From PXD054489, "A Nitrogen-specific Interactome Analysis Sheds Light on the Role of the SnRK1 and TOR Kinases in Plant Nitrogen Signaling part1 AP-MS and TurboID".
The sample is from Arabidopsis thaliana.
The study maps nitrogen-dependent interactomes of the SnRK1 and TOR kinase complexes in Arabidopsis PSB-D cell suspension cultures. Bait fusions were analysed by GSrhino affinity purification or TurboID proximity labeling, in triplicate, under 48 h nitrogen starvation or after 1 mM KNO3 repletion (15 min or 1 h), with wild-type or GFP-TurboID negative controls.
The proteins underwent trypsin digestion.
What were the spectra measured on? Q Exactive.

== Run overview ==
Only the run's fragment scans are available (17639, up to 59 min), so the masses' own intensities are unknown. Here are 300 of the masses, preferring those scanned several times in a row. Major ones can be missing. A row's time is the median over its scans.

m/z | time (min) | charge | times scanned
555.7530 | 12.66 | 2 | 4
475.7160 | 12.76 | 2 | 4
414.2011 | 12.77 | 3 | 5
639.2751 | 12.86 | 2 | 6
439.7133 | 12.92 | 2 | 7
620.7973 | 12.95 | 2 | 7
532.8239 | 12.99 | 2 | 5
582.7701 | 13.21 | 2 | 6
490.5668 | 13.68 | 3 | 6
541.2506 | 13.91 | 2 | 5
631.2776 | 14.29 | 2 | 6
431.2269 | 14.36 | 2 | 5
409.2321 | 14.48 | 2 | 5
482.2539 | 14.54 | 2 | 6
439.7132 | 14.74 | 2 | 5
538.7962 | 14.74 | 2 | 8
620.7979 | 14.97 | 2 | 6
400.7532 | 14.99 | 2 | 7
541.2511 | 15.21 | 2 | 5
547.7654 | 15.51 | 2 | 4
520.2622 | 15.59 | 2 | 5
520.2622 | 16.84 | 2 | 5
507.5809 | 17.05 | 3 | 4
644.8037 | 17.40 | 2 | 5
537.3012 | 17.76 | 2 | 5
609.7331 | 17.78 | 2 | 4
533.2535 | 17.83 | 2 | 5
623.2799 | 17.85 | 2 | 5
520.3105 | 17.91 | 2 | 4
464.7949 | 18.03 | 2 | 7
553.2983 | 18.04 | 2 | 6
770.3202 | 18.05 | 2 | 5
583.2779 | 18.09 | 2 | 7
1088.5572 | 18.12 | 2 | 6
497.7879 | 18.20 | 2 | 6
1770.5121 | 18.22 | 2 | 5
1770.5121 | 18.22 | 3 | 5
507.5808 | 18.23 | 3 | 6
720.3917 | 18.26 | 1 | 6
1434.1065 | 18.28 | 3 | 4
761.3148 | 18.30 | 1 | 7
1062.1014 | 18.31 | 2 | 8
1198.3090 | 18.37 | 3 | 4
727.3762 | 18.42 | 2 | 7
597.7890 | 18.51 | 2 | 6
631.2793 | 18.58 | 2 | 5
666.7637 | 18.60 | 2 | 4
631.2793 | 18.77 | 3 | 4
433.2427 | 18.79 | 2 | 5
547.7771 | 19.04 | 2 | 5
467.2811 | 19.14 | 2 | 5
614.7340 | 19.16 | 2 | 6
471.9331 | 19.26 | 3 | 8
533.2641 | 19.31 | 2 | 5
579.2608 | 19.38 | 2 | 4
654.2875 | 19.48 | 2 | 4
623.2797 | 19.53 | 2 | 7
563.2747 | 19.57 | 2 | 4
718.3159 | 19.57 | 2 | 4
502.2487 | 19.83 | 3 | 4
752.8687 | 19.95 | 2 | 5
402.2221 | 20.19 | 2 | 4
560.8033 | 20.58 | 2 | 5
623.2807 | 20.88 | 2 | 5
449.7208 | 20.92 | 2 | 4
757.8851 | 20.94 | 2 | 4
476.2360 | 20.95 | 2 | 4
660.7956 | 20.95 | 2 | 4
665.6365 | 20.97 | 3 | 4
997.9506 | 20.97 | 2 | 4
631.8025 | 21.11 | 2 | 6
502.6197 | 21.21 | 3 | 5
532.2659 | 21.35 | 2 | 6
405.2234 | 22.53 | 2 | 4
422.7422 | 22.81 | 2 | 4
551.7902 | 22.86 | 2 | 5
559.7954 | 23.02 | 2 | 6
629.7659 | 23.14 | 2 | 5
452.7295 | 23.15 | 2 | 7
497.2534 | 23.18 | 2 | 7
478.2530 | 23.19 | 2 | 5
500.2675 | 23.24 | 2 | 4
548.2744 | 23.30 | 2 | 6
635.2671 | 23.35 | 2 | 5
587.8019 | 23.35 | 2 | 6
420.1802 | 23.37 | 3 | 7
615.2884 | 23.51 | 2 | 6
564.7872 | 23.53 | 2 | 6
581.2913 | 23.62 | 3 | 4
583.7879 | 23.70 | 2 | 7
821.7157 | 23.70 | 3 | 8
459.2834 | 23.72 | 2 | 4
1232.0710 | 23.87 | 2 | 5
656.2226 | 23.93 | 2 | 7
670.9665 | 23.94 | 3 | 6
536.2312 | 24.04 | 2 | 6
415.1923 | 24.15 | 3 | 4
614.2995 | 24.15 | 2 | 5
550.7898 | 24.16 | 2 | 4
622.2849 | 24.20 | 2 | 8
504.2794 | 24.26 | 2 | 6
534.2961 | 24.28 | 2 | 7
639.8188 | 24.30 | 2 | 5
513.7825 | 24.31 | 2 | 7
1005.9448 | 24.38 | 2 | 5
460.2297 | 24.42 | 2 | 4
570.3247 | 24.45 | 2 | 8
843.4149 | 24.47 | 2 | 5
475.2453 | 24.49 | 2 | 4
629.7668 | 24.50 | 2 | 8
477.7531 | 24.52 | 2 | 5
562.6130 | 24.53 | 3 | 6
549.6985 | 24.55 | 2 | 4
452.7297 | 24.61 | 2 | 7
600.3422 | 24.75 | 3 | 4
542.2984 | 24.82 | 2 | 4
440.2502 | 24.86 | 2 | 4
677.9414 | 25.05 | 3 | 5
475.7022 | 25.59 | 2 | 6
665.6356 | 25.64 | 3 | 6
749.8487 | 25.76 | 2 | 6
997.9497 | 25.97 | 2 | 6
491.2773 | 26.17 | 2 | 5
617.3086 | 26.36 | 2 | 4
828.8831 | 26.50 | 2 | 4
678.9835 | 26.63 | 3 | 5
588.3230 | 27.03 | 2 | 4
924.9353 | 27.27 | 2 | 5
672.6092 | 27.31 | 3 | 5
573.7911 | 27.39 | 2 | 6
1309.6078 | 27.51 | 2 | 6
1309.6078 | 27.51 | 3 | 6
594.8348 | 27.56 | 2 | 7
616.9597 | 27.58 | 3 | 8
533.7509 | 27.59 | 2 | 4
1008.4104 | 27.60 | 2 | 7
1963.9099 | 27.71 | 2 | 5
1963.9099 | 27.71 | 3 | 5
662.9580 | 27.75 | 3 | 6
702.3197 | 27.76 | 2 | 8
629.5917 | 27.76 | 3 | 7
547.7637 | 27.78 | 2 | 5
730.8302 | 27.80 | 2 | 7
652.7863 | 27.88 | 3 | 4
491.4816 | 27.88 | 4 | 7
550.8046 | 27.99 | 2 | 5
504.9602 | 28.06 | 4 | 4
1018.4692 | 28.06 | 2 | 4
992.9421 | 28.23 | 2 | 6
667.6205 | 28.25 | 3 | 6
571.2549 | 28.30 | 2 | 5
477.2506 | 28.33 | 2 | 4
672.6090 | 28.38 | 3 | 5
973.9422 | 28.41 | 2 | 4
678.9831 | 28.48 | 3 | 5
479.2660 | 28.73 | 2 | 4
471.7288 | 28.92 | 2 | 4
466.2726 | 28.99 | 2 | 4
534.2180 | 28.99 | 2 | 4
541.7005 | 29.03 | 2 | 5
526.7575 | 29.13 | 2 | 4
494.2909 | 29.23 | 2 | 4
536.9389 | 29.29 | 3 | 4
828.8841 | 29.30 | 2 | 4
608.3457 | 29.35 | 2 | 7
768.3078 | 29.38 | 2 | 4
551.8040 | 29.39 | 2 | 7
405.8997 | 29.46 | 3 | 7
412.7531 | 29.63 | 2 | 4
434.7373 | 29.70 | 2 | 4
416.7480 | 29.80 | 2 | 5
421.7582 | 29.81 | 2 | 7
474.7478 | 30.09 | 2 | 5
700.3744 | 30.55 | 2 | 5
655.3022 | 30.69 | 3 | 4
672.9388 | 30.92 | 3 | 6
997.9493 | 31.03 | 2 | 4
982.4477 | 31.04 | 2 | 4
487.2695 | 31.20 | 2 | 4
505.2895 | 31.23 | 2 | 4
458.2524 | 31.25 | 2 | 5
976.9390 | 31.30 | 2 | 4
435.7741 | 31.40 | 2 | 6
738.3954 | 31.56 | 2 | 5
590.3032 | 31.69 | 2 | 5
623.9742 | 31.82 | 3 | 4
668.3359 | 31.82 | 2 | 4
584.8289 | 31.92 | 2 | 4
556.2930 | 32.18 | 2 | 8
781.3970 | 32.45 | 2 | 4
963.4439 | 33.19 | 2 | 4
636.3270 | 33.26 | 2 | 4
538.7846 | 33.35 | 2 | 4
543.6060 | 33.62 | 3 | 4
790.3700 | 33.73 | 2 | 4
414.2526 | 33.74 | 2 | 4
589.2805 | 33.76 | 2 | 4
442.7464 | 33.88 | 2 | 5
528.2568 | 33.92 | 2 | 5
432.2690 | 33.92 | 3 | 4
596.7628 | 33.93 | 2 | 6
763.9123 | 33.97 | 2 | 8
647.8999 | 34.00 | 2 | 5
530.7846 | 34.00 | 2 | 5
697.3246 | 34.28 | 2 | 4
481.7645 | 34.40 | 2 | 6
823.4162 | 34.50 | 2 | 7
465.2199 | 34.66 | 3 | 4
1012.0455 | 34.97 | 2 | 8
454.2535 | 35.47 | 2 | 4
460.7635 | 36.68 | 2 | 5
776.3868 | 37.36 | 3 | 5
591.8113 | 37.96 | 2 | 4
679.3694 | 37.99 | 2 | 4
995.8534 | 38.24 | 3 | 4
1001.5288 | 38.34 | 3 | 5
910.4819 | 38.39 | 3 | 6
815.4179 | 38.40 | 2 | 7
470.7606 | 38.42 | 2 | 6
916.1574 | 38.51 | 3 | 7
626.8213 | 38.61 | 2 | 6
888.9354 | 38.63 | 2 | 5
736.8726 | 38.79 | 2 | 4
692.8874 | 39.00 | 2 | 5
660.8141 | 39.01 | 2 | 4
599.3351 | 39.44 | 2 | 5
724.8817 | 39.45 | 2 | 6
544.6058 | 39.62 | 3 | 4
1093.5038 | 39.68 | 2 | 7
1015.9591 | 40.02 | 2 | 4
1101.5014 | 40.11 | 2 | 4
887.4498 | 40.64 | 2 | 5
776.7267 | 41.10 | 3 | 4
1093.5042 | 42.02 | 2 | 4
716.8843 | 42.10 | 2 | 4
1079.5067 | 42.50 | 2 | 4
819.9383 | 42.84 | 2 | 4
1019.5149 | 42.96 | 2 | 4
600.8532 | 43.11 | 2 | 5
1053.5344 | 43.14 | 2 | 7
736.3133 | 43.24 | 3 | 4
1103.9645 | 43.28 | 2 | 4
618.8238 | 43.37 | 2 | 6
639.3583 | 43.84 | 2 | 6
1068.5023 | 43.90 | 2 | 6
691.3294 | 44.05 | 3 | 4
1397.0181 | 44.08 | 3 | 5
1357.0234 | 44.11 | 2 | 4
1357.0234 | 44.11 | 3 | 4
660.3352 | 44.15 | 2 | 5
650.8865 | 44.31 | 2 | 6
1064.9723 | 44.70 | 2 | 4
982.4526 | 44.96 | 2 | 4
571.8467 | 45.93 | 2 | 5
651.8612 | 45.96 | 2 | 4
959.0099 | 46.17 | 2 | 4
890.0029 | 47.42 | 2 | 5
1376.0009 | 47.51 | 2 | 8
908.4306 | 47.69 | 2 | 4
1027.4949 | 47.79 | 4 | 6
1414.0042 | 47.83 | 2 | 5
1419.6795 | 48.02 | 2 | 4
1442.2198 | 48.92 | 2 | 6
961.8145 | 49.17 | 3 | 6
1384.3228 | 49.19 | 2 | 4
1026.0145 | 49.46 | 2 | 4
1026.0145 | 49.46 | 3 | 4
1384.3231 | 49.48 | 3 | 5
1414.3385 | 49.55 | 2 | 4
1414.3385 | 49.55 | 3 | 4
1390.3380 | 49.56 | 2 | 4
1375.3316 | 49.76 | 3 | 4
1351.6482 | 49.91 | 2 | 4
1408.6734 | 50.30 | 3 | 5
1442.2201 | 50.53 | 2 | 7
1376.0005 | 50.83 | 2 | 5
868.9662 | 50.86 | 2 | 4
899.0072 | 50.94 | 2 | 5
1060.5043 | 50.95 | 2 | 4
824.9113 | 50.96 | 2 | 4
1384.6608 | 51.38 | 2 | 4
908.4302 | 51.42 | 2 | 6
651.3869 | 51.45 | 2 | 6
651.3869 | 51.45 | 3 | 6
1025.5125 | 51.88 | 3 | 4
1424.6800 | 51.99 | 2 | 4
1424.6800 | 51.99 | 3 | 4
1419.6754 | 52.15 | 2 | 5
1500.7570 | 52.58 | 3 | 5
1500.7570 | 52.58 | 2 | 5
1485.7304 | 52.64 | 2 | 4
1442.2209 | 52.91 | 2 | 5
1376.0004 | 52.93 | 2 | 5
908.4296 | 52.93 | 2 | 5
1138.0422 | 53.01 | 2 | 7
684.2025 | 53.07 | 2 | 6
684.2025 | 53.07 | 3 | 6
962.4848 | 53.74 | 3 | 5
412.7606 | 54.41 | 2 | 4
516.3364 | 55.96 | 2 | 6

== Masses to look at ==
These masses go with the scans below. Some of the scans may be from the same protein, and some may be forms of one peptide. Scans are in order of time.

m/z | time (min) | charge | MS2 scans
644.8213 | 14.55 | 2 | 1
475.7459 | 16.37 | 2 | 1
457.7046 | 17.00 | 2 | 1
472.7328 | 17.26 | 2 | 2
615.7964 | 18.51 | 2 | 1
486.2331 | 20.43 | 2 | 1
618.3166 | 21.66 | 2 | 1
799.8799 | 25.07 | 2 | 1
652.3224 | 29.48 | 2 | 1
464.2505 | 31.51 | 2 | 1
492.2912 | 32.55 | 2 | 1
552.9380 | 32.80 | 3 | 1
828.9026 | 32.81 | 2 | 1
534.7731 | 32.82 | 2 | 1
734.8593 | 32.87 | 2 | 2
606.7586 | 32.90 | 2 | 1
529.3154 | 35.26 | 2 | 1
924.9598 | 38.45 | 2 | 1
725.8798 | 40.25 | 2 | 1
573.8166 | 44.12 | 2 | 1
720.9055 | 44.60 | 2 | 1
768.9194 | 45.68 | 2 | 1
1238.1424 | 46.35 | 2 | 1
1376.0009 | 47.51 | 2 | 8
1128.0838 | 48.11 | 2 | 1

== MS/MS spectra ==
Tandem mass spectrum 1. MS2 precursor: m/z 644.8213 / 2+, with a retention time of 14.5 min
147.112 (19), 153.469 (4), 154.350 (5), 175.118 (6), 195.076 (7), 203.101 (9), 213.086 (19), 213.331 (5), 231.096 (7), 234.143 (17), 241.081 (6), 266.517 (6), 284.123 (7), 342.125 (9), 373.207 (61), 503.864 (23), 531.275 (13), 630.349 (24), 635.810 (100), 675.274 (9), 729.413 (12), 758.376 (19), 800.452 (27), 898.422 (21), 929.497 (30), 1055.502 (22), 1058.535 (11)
Rank 1: ETEEAVKEPEK, probability 0.90
Peak annotations: 147.11 (y1), 203.10 (a2), 213.09 (b2-H2O), 231.10 (b2), 342.13 (b3-H2O), 373.21 (y3), 630.35 (y5), 635.81 (parent-H2O²⁺), 729.41 (y6), 800.45 (y7), 898.42 (b8-H2O), 929.50 (y8), 1058.54 (y9)

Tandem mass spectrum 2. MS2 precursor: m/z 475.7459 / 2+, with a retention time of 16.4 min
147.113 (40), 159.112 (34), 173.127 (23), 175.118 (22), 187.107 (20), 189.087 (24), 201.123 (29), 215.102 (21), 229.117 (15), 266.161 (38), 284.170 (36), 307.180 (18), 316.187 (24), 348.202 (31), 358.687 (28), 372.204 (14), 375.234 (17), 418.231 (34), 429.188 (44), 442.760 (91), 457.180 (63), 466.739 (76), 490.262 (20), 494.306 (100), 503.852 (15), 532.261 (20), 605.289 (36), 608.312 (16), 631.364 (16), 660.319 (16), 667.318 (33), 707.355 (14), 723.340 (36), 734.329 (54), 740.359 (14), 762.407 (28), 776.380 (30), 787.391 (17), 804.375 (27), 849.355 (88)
Rank 1: DGFHPIHK, probability 0.98
Peak annotations: 147.11 (y1), 266.16 (y2-H2O), 284.17 (y2), 316.19 (y5²⁺), 348.20 (HPI internal), 418.23 (y7²⁺), 429.19 (a4), 457.18 (b4), 466.74 (parent-H2O²⁺), 494.31 (y4), 631.36 (y5), 667.32 (b6), 776.38 (a7), 804.38 (b7)

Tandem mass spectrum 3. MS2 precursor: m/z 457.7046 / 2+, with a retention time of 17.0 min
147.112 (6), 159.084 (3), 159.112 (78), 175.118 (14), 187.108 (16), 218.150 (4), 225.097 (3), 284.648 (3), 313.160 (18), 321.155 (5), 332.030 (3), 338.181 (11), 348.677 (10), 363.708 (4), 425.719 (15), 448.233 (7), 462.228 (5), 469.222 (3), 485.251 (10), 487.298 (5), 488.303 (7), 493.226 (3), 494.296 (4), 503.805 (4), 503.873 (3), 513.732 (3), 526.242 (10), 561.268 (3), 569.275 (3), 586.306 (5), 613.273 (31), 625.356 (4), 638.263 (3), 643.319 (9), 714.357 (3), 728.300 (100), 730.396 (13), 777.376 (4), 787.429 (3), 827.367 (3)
Rank 1: SVDSGMYR, probability 0.99
Peak annotations: 159.11 (a2), 175.12 (y1), 187.11 (b2), 321.16 (y2-NH3), 338.18 (y2), 469.22 (y3), 526.24 (y4), 613.27 (y5), 728.30 (y6), 827.37 (y7)

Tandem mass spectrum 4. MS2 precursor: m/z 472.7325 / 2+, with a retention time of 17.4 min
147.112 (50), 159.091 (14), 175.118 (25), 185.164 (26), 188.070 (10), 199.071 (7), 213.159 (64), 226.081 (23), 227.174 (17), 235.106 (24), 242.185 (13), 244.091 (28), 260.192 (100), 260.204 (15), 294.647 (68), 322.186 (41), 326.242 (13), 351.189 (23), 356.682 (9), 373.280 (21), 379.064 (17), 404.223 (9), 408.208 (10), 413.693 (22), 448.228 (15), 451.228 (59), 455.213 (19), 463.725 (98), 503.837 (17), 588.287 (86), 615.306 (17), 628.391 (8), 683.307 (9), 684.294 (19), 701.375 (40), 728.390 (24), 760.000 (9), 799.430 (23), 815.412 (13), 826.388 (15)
Rank 1: ENLHEFR, probability 0.99
Peak annotations: 175.12 (y1), 226.08 (b2-H2O), 244.09 (b2), 294.65 (y4²⁺), 322.19 (y2), 351.19 (y5²⁺), 408.21 (y6²⁺), 451.23 (y3), 463.73 (parent-H2O²⁺), 588.29 (y4), 701.38 (y5), 815.41 (y6)

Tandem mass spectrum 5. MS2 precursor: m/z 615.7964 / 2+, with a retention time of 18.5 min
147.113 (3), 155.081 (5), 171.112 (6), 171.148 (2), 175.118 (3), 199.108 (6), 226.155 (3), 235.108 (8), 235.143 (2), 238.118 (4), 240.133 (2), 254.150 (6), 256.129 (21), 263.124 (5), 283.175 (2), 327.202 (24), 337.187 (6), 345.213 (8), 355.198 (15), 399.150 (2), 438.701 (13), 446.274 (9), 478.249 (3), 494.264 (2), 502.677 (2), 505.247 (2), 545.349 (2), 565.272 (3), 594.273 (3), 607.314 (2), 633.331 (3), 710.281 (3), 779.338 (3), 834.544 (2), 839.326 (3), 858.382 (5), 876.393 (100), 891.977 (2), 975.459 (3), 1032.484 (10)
Rank 1: TPGVPGDETTEK, probability 0.99
Peak annotations: 147.11 (y1), 155.08 (PG internal), 171.11 (a2), 199.11 (b2), 238.12 (b3-H2O), 254.15 (PGV internal), 256.13 (b3), 327.20 (a4), 337.19 (b4-H2O), 355.20 (b4), 399.15 (PGDE internal), 438.70 (y8²⁺), 478.25 (y4), 565.27 (y11²⁺), 779.34 (y7), 858.38 (y8-H2O), 876.39 (y8), 975.46 (y9), 1032.48 (y10)

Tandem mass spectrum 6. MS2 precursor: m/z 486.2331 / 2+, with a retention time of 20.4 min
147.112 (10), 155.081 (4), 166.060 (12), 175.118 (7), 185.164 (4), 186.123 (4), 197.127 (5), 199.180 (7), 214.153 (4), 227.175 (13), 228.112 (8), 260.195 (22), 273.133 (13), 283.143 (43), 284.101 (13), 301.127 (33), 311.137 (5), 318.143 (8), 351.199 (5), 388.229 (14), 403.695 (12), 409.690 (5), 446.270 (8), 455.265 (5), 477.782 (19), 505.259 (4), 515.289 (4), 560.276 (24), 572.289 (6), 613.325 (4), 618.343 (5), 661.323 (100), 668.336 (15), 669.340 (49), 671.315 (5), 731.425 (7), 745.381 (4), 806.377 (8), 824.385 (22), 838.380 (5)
Rank 1: FYTGDNVR, probability 0.99
Peak annotations: 175.12 (y1), 283.14 (a2), 311.14 (b2), 388.23 (y3), 403.70 (y7-H2O²⁺), 560.28 (y5), 661.32 (y6), 806.38 (y7-H2O), 824.39 (y7)

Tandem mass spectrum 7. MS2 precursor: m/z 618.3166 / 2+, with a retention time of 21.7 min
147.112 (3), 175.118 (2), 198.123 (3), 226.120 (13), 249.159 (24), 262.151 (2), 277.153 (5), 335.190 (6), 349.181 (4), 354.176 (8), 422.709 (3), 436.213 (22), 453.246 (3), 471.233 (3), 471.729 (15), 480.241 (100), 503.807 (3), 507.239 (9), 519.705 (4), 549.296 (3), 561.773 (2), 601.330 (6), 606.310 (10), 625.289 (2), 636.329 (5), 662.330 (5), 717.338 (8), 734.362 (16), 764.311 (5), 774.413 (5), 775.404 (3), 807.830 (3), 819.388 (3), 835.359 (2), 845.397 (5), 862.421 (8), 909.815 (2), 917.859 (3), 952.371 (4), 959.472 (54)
Rank 1: LYPQQVGDTSK, probability 0.99
Peak annotations: 147.11 (y1), 249.16 (a2), 277.15 (b2), 335.19 (y3), 354.18 (PQQ internal), 422.71 (y8-H2O²⁺), 453.25 (PQQV internal), 471.23 (y9-H2O²⁺), 471.73 (y9-NH3²⁺), 480.24 (y9²⁺), 507.24 (y5), 561.77 (y10²⁺), 606.31 (y6), 625.29 (PQQVGD internal), 717.34 (y7-NH3), 734.36 (y7), 845.40 (y8-NH3), 862.42 (y8), 959.47 (y9)

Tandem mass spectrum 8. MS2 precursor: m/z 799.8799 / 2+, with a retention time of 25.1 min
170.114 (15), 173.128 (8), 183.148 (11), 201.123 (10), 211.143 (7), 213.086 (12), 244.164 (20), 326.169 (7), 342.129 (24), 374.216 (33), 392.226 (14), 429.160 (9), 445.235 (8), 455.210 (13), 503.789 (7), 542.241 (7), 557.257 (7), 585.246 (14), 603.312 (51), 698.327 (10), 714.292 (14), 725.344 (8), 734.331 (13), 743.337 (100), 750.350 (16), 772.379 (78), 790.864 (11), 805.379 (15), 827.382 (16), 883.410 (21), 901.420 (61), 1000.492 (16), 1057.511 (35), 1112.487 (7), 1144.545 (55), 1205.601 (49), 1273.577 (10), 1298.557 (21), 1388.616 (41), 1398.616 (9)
Rank 1: LPDESGVEPTENSPK, probability 0.99
Peak annotations: 183.15 (a2), 211.14 (b2), 213.09 (PD internal), 244.16 (y2), 326.17 (b3), 342.13 (PDE internal), 429.16 (PDES internal), 445.24 (y4), 455.21 (b4), 542.24 (b5), 557.26 (y5-NH3), 585.25 (PDESGV internal), 698.33 (b7), 734.33 (y14-H2O²⁺), 743.34 (y14²⁺), 772.38 (y7), 790.86 (parent-H2O²⁺), 827.38 (b8), 883.41 (y8-H2O), 901.42 (y8), 1000.49 (y9), 1057.51 (y10), 1144.55 (y11), 1273.58 (y12), 1388.62 (y13)

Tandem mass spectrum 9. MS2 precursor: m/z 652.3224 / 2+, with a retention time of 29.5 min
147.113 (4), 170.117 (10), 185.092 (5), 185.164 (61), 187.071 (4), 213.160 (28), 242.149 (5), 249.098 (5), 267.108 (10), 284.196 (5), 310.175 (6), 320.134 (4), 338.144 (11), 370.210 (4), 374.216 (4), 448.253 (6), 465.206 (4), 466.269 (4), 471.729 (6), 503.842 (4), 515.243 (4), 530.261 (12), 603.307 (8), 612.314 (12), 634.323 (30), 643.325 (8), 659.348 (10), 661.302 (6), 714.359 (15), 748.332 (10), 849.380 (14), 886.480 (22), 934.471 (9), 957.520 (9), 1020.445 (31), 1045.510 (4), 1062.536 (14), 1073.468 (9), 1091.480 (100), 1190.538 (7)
Rank 1: LVAGNTSMGYYK, probability 0.99
Peak annotations: 147.11 (y1), 185.16 (a2), 213.16 (b2), 284.20 (b3), 310.18 (y2), 530.26 (y4), 661.30 (y5), 748.33 (y6), 849.38 (y7), 1020.45 (y9), 1073.47 (y10-H2O), 1091.48 (y10), 1190.54 (y11)
Further peaks fit a co-eluting peptide: LQQFQGAVDAAR, charge 2, m/z 652.34; its peaks: 242.15 (b2), 370.21 (b3), 659.35 (y7), 934.47 (y9), 1062.54 (y10)

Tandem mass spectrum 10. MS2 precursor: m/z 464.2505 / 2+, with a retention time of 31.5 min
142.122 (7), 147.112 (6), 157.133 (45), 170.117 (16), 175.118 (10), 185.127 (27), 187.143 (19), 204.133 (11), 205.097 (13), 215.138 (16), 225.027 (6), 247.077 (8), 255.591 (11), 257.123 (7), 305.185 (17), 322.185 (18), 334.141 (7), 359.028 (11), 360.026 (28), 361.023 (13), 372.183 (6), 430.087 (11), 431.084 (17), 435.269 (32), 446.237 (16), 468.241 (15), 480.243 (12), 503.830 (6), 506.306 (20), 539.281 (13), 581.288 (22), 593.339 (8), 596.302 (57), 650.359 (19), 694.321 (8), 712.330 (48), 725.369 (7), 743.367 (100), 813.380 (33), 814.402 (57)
Rank 1: LAFGAYGTK, probability 0.99
Peak annotations: 147.11 (y1), 157.13 (a2), 185.13 (b2), 205.10 (FG internal), 305.19 (y3), 372.18 (y7²⁺), 468.24 (y4), 539.28 (y5), 596.30 (y6), 725.37 (y7-H2O), 743.37 (y7), 814.40 (y8)

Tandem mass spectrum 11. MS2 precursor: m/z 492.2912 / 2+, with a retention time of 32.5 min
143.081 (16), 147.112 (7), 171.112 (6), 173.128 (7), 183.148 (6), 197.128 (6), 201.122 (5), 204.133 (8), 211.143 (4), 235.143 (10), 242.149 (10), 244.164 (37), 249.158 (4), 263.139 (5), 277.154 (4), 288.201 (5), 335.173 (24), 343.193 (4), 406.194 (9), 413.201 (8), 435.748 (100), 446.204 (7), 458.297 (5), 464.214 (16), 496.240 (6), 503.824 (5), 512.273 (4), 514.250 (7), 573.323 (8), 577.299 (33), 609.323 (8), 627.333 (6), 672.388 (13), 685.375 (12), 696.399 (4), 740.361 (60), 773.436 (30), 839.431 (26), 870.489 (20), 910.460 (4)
Rank 1: IPTVDTIPK, probability 0.99
Peak annotations: 147.11 (y1), 173.13 (TV-CO internal), 183.15 (a2), 201.12 (TV internal), 211.14 (b2), 244.16 (y2), 413.20 (PTVD internal), 435.75 (y8²⁺), 458.30 (y4), 514.25 (PTVDT internal), 573.32 (y5), 609.32 (b6-H2O), 627.33 (b6), 672.39 (y6), 773.44 (y7), 870.49 (y8)
Further peaks fit a co-eluting peptide: AAVYLEMGK, charge 2, m/z 491.26; its peaks: 143.08 (b2), 204.13 (y2), 242.15 (b3), 335.17 (y3), 464.21 (y4), 577.30 (y5), 740.36 (y6), 839.43 (y7), 910.46 (y8)

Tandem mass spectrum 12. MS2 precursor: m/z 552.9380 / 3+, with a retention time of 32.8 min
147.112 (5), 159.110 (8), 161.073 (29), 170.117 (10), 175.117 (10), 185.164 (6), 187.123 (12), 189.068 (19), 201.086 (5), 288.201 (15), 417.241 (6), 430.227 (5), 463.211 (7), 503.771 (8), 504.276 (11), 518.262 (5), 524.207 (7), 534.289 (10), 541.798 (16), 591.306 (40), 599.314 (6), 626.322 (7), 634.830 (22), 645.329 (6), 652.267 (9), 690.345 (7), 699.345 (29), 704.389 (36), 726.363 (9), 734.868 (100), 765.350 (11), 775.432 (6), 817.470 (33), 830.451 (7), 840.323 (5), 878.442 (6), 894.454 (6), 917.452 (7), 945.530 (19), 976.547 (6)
Rank 1: GMAEADHQILSSEIR, probability 0.99
Peak annotations: 161.07 (a2), 175.12 (y1), 189.07 (b2), 201.09 (AE internal), 288.20 (y2), 417.24 (y3), 504.28 (y4), 541.80 (y9²⁺), 591.31 (y5), 599.31 (y10²⁺), 626.32 (y11-NH3²⁺), 634.83 (y11²⁺), 690.35 (y12-H2O²⁺), 699.35 (y12²⁺), 704.39 (y6), 726.36 (y13-NH3²⁺), 734.87 (y13²⁺), 817.47 (y7), 840.32 (b8), 945.53 (y8)

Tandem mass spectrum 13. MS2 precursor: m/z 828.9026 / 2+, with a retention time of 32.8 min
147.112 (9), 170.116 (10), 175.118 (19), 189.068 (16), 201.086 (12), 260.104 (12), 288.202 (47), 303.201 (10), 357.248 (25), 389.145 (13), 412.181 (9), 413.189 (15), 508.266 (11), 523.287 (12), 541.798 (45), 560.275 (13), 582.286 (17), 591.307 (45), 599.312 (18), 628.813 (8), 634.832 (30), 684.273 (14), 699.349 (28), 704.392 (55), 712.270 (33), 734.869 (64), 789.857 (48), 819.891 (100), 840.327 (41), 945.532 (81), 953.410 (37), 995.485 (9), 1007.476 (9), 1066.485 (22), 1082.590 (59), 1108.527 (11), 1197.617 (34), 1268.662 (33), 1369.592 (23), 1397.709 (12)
The same neutral mass as scan 12, in a different charge state and at about the same time. Recurring here: scan 12's y5, y6, y8, y9²⁺, y10²⁺, y11²⁺, y12²⁺ and y13²⁺.
Rank 1: GMAEADHQILSSEIR, probability 0.99
Peak annotations: 175.12 (y1), 189.07 (b2), 201.09 (AE internal), 260.10 (b3), 288.20 (y2), 389.15 (b4), 541.80 (y9²⁺), 591.31 (y5), 599.31 (y10²⁺), 634.83 (y11²⁺), 684.27 (a7), 699.35 (y12²⁺), 704.39 (y6), 712.27 (b7), 734.87 (y13²⁺), 819.89 (parent-H2O²⁺), 840.33 (b8), 945.53 (y8), 953.41 (b9), 1066.49 (b10), 1082.59 (y9), 1197.62 (y10), 1268.66 (y11), 1369.59 (b13)

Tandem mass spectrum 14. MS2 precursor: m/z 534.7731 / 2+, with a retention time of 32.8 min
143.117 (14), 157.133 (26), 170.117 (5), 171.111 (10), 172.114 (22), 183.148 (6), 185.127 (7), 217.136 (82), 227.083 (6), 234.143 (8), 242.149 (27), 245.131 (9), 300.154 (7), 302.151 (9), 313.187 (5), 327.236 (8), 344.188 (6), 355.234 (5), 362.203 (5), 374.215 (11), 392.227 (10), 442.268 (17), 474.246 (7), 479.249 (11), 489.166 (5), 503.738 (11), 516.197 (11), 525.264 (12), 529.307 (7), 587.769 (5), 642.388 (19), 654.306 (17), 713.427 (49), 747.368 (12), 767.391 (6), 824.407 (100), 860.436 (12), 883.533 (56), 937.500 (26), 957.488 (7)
Rank 1: MLGLEYQSK, probability 0.99
Peak annotations: 143.12 (LG-CO internal), 171.11 (LG internal), 217.14 (a2), 234.14 (y2), 245.13 (b2), 300.15 (GLE internal), 302.15 (b3), 344.19 (y3-H2O), 362.20 (y3), 525.26 (y4), 654.31 (y5), 767.39 (y6), 824.41 (y7), 937.50 (y8)
Further peaks fit a co-eluting peptide: ALGLALERPK, charge 2, m/z 534.33; its peaks: 185.13 (b2), 242.15 (b3), 355.23 (b4), 529.31 (y4), 642.39 (y5), 713.43 (y6), 883.53 (y8)

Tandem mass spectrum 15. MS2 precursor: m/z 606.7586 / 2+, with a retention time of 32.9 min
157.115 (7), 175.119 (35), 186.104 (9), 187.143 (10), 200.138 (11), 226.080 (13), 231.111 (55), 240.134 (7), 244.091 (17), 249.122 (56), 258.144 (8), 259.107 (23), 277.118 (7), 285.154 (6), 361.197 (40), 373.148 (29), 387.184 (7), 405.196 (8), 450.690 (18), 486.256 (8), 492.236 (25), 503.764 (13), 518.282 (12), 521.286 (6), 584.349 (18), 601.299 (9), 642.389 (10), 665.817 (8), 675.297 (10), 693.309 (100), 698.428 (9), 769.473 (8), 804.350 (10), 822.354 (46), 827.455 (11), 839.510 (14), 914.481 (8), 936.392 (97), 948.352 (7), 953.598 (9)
Rank 1: EFNESNMWR, probability 0.99
Peak annotations: 175.12 (y1), 226.08 (NE-H2O internal), 244.09 (NE internal), 249.12 (a2), 259.11 (b2-H2O), 277.12 (b2), 361.20 (y2), 373.15 (b3-H2O), 492.24 (y3), 675.30 (y5-H2O), 693.31 (y5), 804.35 (y6-H2O), 822.35 (y6), 936.39 (y7)

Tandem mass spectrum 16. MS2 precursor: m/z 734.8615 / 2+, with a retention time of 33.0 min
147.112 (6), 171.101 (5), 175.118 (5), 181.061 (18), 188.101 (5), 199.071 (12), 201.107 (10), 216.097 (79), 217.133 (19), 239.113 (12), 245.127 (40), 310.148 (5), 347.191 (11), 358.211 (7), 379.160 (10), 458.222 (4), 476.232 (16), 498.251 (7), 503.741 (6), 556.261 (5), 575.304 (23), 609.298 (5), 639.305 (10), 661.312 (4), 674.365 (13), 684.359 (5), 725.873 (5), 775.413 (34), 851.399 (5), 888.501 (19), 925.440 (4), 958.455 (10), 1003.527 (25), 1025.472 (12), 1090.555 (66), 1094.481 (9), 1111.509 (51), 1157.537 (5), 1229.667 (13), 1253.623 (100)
Rank 1: SQYSDLTVVEAEK, probability 0.99
Peak annotations: 147.11 (y1), 188.10 (a2), 199.07 (b2-NH3), 216.10 (b2), 347.19 (y3), 379.16 (b3), 458.22 (y4-H2O), 476.23 (y4), 575.30 (y5), 674.37 (y6), 775.41 (y7), 888.50 (y8), 1003.53 (y9), 1090.56 (y10), 1253.62 (y11)

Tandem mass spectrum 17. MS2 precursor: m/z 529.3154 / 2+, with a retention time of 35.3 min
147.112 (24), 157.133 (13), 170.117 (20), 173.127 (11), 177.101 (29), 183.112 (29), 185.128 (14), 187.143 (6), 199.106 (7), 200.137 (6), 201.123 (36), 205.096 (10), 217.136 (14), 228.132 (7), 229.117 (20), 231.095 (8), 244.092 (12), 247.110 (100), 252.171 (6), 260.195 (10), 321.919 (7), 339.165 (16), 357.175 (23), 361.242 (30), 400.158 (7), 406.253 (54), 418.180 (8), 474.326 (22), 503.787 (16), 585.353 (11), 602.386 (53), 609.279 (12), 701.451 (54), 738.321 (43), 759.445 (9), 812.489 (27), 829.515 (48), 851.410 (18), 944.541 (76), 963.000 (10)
Rank 1: LDQVQLTLK, probability 0.99
Peak annotations: 147.11 (y1), 200.14 (QV-CO internal), 201.12 (a2), 228.13 (QV internal), 229.12 (b2), 244.09 (DQ internal), 260.20 (y2), 339.17 (b3-H2O), 357.18 (b3), 361.24 (y3), 406.25 (y7-H2O²⁺), 474.33 (y4), 585.35 (y5-NH3), 602.39 (y5), 701.45 (y6), 812.49 (y7-NH3), 829.52 (y7), 944.54 (y8)

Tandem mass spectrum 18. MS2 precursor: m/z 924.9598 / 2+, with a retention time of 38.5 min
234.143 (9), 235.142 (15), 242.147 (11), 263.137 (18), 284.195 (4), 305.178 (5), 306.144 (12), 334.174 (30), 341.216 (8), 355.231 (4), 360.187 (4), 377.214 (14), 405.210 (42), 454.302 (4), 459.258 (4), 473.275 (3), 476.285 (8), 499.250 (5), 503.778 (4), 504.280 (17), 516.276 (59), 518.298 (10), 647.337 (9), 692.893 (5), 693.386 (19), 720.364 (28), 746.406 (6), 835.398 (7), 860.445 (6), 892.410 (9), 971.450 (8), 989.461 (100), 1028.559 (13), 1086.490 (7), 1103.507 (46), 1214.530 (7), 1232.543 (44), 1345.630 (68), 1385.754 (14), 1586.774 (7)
Rank 1: VYAAVLENPGDGFPNASK, probability 0.99
Peak annotations: 234.14 (y2), 235.14 (a2), 242.15 (AAV internal), 263.14 (b2), 284.20 (AVL internal), 305.18 (y3), 306.14 (YAA internal), 334.17 (b3), 355.23 (AAVL internal), 377.21 (a4), 405.21 (b4), 476.29 (a5), 499.25 (y5-NH3), 504.28 (b5), 516.28 (y5), 720.36 (y7), 746.41 (b7), 835.40 (y8), 860.45 (b8), 892.41 (y9), 971.45 (y10-H2O), 989.46 (y10), 1086.49 (y11-NH3), 1103.51 (y11), 1214.53 (y12-H2O), 1232.54 (y12), 1345.63 (y13), 1586.77 (y16)

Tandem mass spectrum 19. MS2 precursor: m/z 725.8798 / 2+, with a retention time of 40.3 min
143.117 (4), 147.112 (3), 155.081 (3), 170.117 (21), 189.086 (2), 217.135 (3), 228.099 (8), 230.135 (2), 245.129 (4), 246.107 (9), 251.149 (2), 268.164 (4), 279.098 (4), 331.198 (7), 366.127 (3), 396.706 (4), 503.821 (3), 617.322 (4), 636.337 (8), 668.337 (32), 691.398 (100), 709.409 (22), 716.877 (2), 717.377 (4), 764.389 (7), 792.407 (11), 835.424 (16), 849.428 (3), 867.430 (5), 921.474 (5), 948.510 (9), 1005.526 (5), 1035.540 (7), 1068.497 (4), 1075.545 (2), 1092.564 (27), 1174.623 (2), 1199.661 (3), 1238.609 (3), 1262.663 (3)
Rank 1: TSGIGSLAFNAGDIK, probability 0.99
Peak annotations: 147.11 (y1), 189.09 (b2), 228.10 (b3-H2O), 246.11 (b3), 617.32 (y6), 716.88 (parent-H2O²⁺), 717.38 (parent-H2O²⁺ isotope), 764.39 (y7), 835.42 (y8), 948.51 (y9), 1035.54 (y10), 1075.55 (y11-NH3), 1092.56 (y11), 1262.66 (y13)

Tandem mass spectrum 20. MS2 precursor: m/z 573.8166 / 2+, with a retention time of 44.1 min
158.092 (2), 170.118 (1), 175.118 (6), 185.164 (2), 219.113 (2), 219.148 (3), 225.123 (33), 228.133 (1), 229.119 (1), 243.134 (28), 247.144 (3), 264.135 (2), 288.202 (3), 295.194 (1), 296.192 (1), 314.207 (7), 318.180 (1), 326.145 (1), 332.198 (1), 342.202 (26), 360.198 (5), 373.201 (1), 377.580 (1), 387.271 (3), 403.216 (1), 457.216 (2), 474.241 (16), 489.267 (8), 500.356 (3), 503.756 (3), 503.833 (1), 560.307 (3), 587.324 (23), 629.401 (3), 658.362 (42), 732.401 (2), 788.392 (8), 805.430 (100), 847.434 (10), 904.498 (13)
Rank 1: [Acetyl]-SLVFAINGQR, probability 0.99
Peak annotations: 158.09 (y1-NH3), 175.12 (y1), 219.11 (FA internal), 219.15 (VF-CO internal), 225.12 (b2-H2O), 228.13 (IN internal), 243.13 (b2), 247.14 (VF internal), 314.21 (a3), 318.18 (VFA internal), 332.20 (FAI internal), 342.20 (b3), 360.20 (y3), 403.22 (y7²⁺), 457.22 (y4-NH3), 474.24 (y4), 489.27 (b4), 560.31 (b5), 587.32 (y5), 658.36 (y6), 805.43 (y7), 904.50 (y8)

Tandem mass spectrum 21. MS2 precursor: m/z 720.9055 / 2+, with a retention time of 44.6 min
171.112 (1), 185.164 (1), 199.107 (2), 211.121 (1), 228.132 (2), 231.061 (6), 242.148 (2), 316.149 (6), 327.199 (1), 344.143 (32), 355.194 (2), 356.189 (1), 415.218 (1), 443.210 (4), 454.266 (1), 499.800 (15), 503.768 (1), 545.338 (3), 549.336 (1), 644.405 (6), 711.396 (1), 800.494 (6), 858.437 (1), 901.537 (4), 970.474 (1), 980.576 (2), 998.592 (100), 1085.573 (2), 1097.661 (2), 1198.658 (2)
Rank 1: DDLVPTGVVAVISR, probability 0.99
Peak annotations: 171.11 (VA internal), 199.11 (PT internal), 231.06 (b2), 316.15 (a3), 327.20 (GVVA internal), 344.14 (b3), 355.19 (VPTG internal), 415.22 (a4), 443.21 (b4), 454.27 (PTGVV internal), 499.80 (y10²⁺), 545.34 (y5), 549.34 (y11²⁺), 644.41 (y6), 800.49 (y8), 901.54 (y9), 980.58 (y10-H2O), 998.59 (y10), 1097.66 (y11)

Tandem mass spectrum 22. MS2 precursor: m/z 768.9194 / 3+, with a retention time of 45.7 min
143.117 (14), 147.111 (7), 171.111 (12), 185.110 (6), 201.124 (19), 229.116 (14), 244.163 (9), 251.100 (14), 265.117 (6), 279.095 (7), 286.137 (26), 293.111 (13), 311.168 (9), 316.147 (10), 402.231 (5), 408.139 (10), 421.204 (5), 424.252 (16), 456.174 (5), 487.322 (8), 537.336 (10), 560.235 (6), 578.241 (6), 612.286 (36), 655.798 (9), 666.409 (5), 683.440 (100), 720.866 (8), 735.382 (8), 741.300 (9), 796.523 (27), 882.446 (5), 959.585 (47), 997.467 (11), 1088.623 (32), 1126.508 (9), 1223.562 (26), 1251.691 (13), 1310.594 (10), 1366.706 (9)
Rank 1: unknown

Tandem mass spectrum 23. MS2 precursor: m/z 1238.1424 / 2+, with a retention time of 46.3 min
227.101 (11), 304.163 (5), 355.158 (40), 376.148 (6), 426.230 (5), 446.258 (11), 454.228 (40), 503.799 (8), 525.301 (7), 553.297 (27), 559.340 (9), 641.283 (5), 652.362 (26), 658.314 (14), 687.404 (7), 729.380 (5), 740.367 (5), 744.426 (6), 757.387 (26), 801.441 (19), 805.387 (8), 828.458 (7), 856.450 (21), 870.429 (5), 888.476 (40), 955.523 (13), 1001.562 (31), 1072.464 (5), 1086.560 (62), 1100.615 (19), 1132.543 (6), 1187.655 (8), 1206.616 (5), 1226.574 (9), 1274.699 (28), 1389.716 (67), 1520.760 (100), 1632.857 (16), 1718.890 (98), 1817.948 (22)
Rank 1: FGVPEQVVVMDSSVLSGGGALGELK, probability 0.99
Peak annotations: 227.10 (PE internal), 304.16 (b3), 355.16 (PEQ internal), 446.26 (y4), 454.23 (VPEQ internal), 553.30 (PEQVV internal), 559.34 (y5), 641.28 (b6-NH3), 652.36 (PEQVVV internal), 658.31 (b6), 687.40 (y7), 740.37 (b7-NH3), 744.43 (y8), 757.39 (b7), 801.44 (y9), 828.46 (a8), 856.45 (b8), 888.48 (y10), 955.52 (b9), 1001.56 (y11), 1086.56 (b10), 1100.62 (y12), 1187.66 (y13), 1274.70 (y14), 1389.72 (y15), 1520.76 (y16), 1718.89 (y18), 1817.95 (y19)

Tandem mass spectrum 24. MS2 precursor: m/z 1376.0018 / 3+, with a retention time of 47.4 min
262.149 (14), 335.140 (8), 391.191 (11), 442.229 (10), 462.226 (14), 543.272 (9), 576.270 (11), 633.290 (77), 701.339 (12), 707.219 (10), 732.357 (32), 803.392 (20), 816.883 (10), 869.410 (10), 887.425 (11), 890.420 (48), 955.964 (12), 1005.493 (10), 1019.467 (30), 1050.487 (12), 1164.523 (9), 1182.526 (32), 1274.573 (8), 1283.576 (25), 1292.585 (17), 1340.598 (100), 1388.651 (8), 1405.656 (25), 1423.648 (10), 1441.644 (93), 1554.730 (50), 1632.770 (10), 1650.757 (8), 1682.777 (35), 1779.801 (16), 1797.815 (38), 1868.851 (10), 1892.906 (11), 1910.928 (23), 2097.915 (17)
Rank 1: no peptide assigned

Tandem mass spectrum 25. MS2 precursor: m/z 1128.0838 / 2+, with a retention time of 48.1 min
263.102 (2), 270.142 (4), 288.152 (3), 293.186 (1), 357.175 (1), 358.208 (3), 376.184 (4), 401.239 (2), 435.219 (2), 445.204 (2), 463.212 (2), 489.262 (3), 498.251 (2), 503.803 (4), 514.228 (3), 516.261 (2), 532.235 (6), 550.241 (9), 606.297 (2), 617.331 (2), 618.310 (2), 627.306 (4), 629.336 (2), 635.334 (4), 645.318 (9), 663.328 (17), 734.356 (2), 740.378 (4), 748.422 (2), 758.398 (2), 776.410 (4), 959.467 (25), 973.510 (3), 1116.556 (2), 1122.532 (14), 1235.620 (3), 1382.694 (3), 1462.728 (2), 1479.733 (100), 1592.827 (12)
Compared with scan 7, the neutral mass is about 1019.53 Da heavier. Shared peaks include that scan's y6, y7 and y9.
Rank 1: SSLFDIIPFLYPQQVGDTSK, probability 0.99
Peak annotations: 263.10 (FD internal), 270.14 (b3-H2O), 288.15 (b3), 358.21 (IPF internal), 376.18 (LFD internal), 435.22 (b4), 463.21 (SLFD internal), 489.26 (LFDI internal), 532.24 (b5-H2O), 550.24 (b5), 606.30 (y6), 618.31 (y11²⁺), 635.33 (a6), 645.32 (b6-H2O), 663.33 (b6), 734.36 (y7), 740.38 (y13²⁺), 758.40 (b7-H2O), 776.41 (b7), 959.47 (y9), 1122.53 (y10), 1235.62 (y11), 1382.69 (y12), 1479.73 (y13), 1592.83 (y14)

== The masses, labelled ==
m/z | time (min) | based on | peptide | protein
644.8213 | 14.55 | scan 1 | ETEEAVKEPEK | SIT4 phosphatase-associated family protein (F4I6B2)
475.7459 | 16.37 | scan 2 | DGFHPIHK | AAO2
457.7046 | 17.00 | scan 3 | SVDSGMYR | AAO2
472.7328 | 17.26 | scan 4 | ENLHEFR | ITPK1
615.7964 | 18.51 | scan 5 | TPGVPGDETTEK | SIT4 phosphatase-associated family protein (F4I6B2)
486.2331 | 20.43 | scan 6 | FYTGDNVR | hypothetical protein (A0A7G2FFD3)
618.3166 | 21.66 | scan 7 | LYPQQVGDTSK | AAO2
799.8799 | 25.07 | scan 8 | LPDESGVEPTENSPK | SIT4 phosphatase-associated family protein (F4I6B2)
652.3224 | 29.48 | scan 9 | LVAGNTSMGYYK | AAO2
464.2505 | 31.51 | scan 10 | LAFGAYGTK | AAO2
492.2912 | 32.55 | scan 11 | IPTVDTIPK | AAO2 (or a close relative)
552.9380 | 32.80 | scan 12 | GMAEADHQILSSEIR | AAO2
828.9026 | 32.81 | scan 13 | GMAEADHQILSSEIR | AAO2
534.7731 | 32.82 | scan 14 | MLGLEYQSK | TPS7
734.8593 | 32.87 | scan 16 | SQYSDLTVVEAEK | AAO2
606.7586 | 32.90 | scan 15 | EFNESNMWR | AAO2
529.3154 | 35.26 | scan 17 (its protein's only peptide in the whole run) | LDQVQLTLK | Dihydroorotate dehydrogenase (A0A654FL09) (rests on one peptide)
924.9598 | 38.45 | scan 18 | VYAAVLENPGDGFPNASK | At5g12110
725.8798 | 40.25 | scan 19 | TSGIGSLAFNAGDIK | hypothetical protein (A0A7G2FFD3)
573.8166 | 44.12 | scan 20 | [Acetyl]-SLVFAINGQR | AAO2 (or a close relative)
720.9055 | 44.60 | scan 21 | DDLVPTGVVAVISR | AAO2
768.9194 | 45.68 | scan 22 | unassigned | -
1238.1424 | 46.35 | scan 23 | FGVPEQVVVMDSSVLSGGGALGELK | ITPK1
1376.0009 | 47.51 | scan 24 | unassigned | -
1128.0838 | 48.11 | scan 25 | SSLFDIIPFLYPQQVGDTSK | AAO2

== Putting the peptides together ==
- Scans 1, 5 and 8: 3 peptides of SIT4 phosphatase-associated family protein (At1g30470, F4I6B2). These scans cover residues 715-741 and 799-809 of its 811 residues.
- Scans 2, 3, 7, 9, 10, 11, 12, 13, 15, 16, 20, 21 and 25: 12 peptides of Indole-3-acetaldehyde oxidase (AAO2, Q7G192). These scans cover residues 2-11, 95-102, 133-145, 214-221, 249-260, 447-455, 605-618, 693-727, 980-988 and 1217-1225 of its 1321 residues. 2 of the peptides could also come from a close relative.
- Scans 4 and 23: 2 peptides of Inositol-tetrakisphosphate 1-kinase 1 (ITPK1, Q9SBA5). These scans cover residues 68-74 and 115-139 of its 319 residues.
- Scans 6 and 19: 2 peptides of hypothetical protein (AT9943_LOCUS21138, A0A7G2FFD3). These scans cover residues 16-30 and 156-163 of its 238 residues.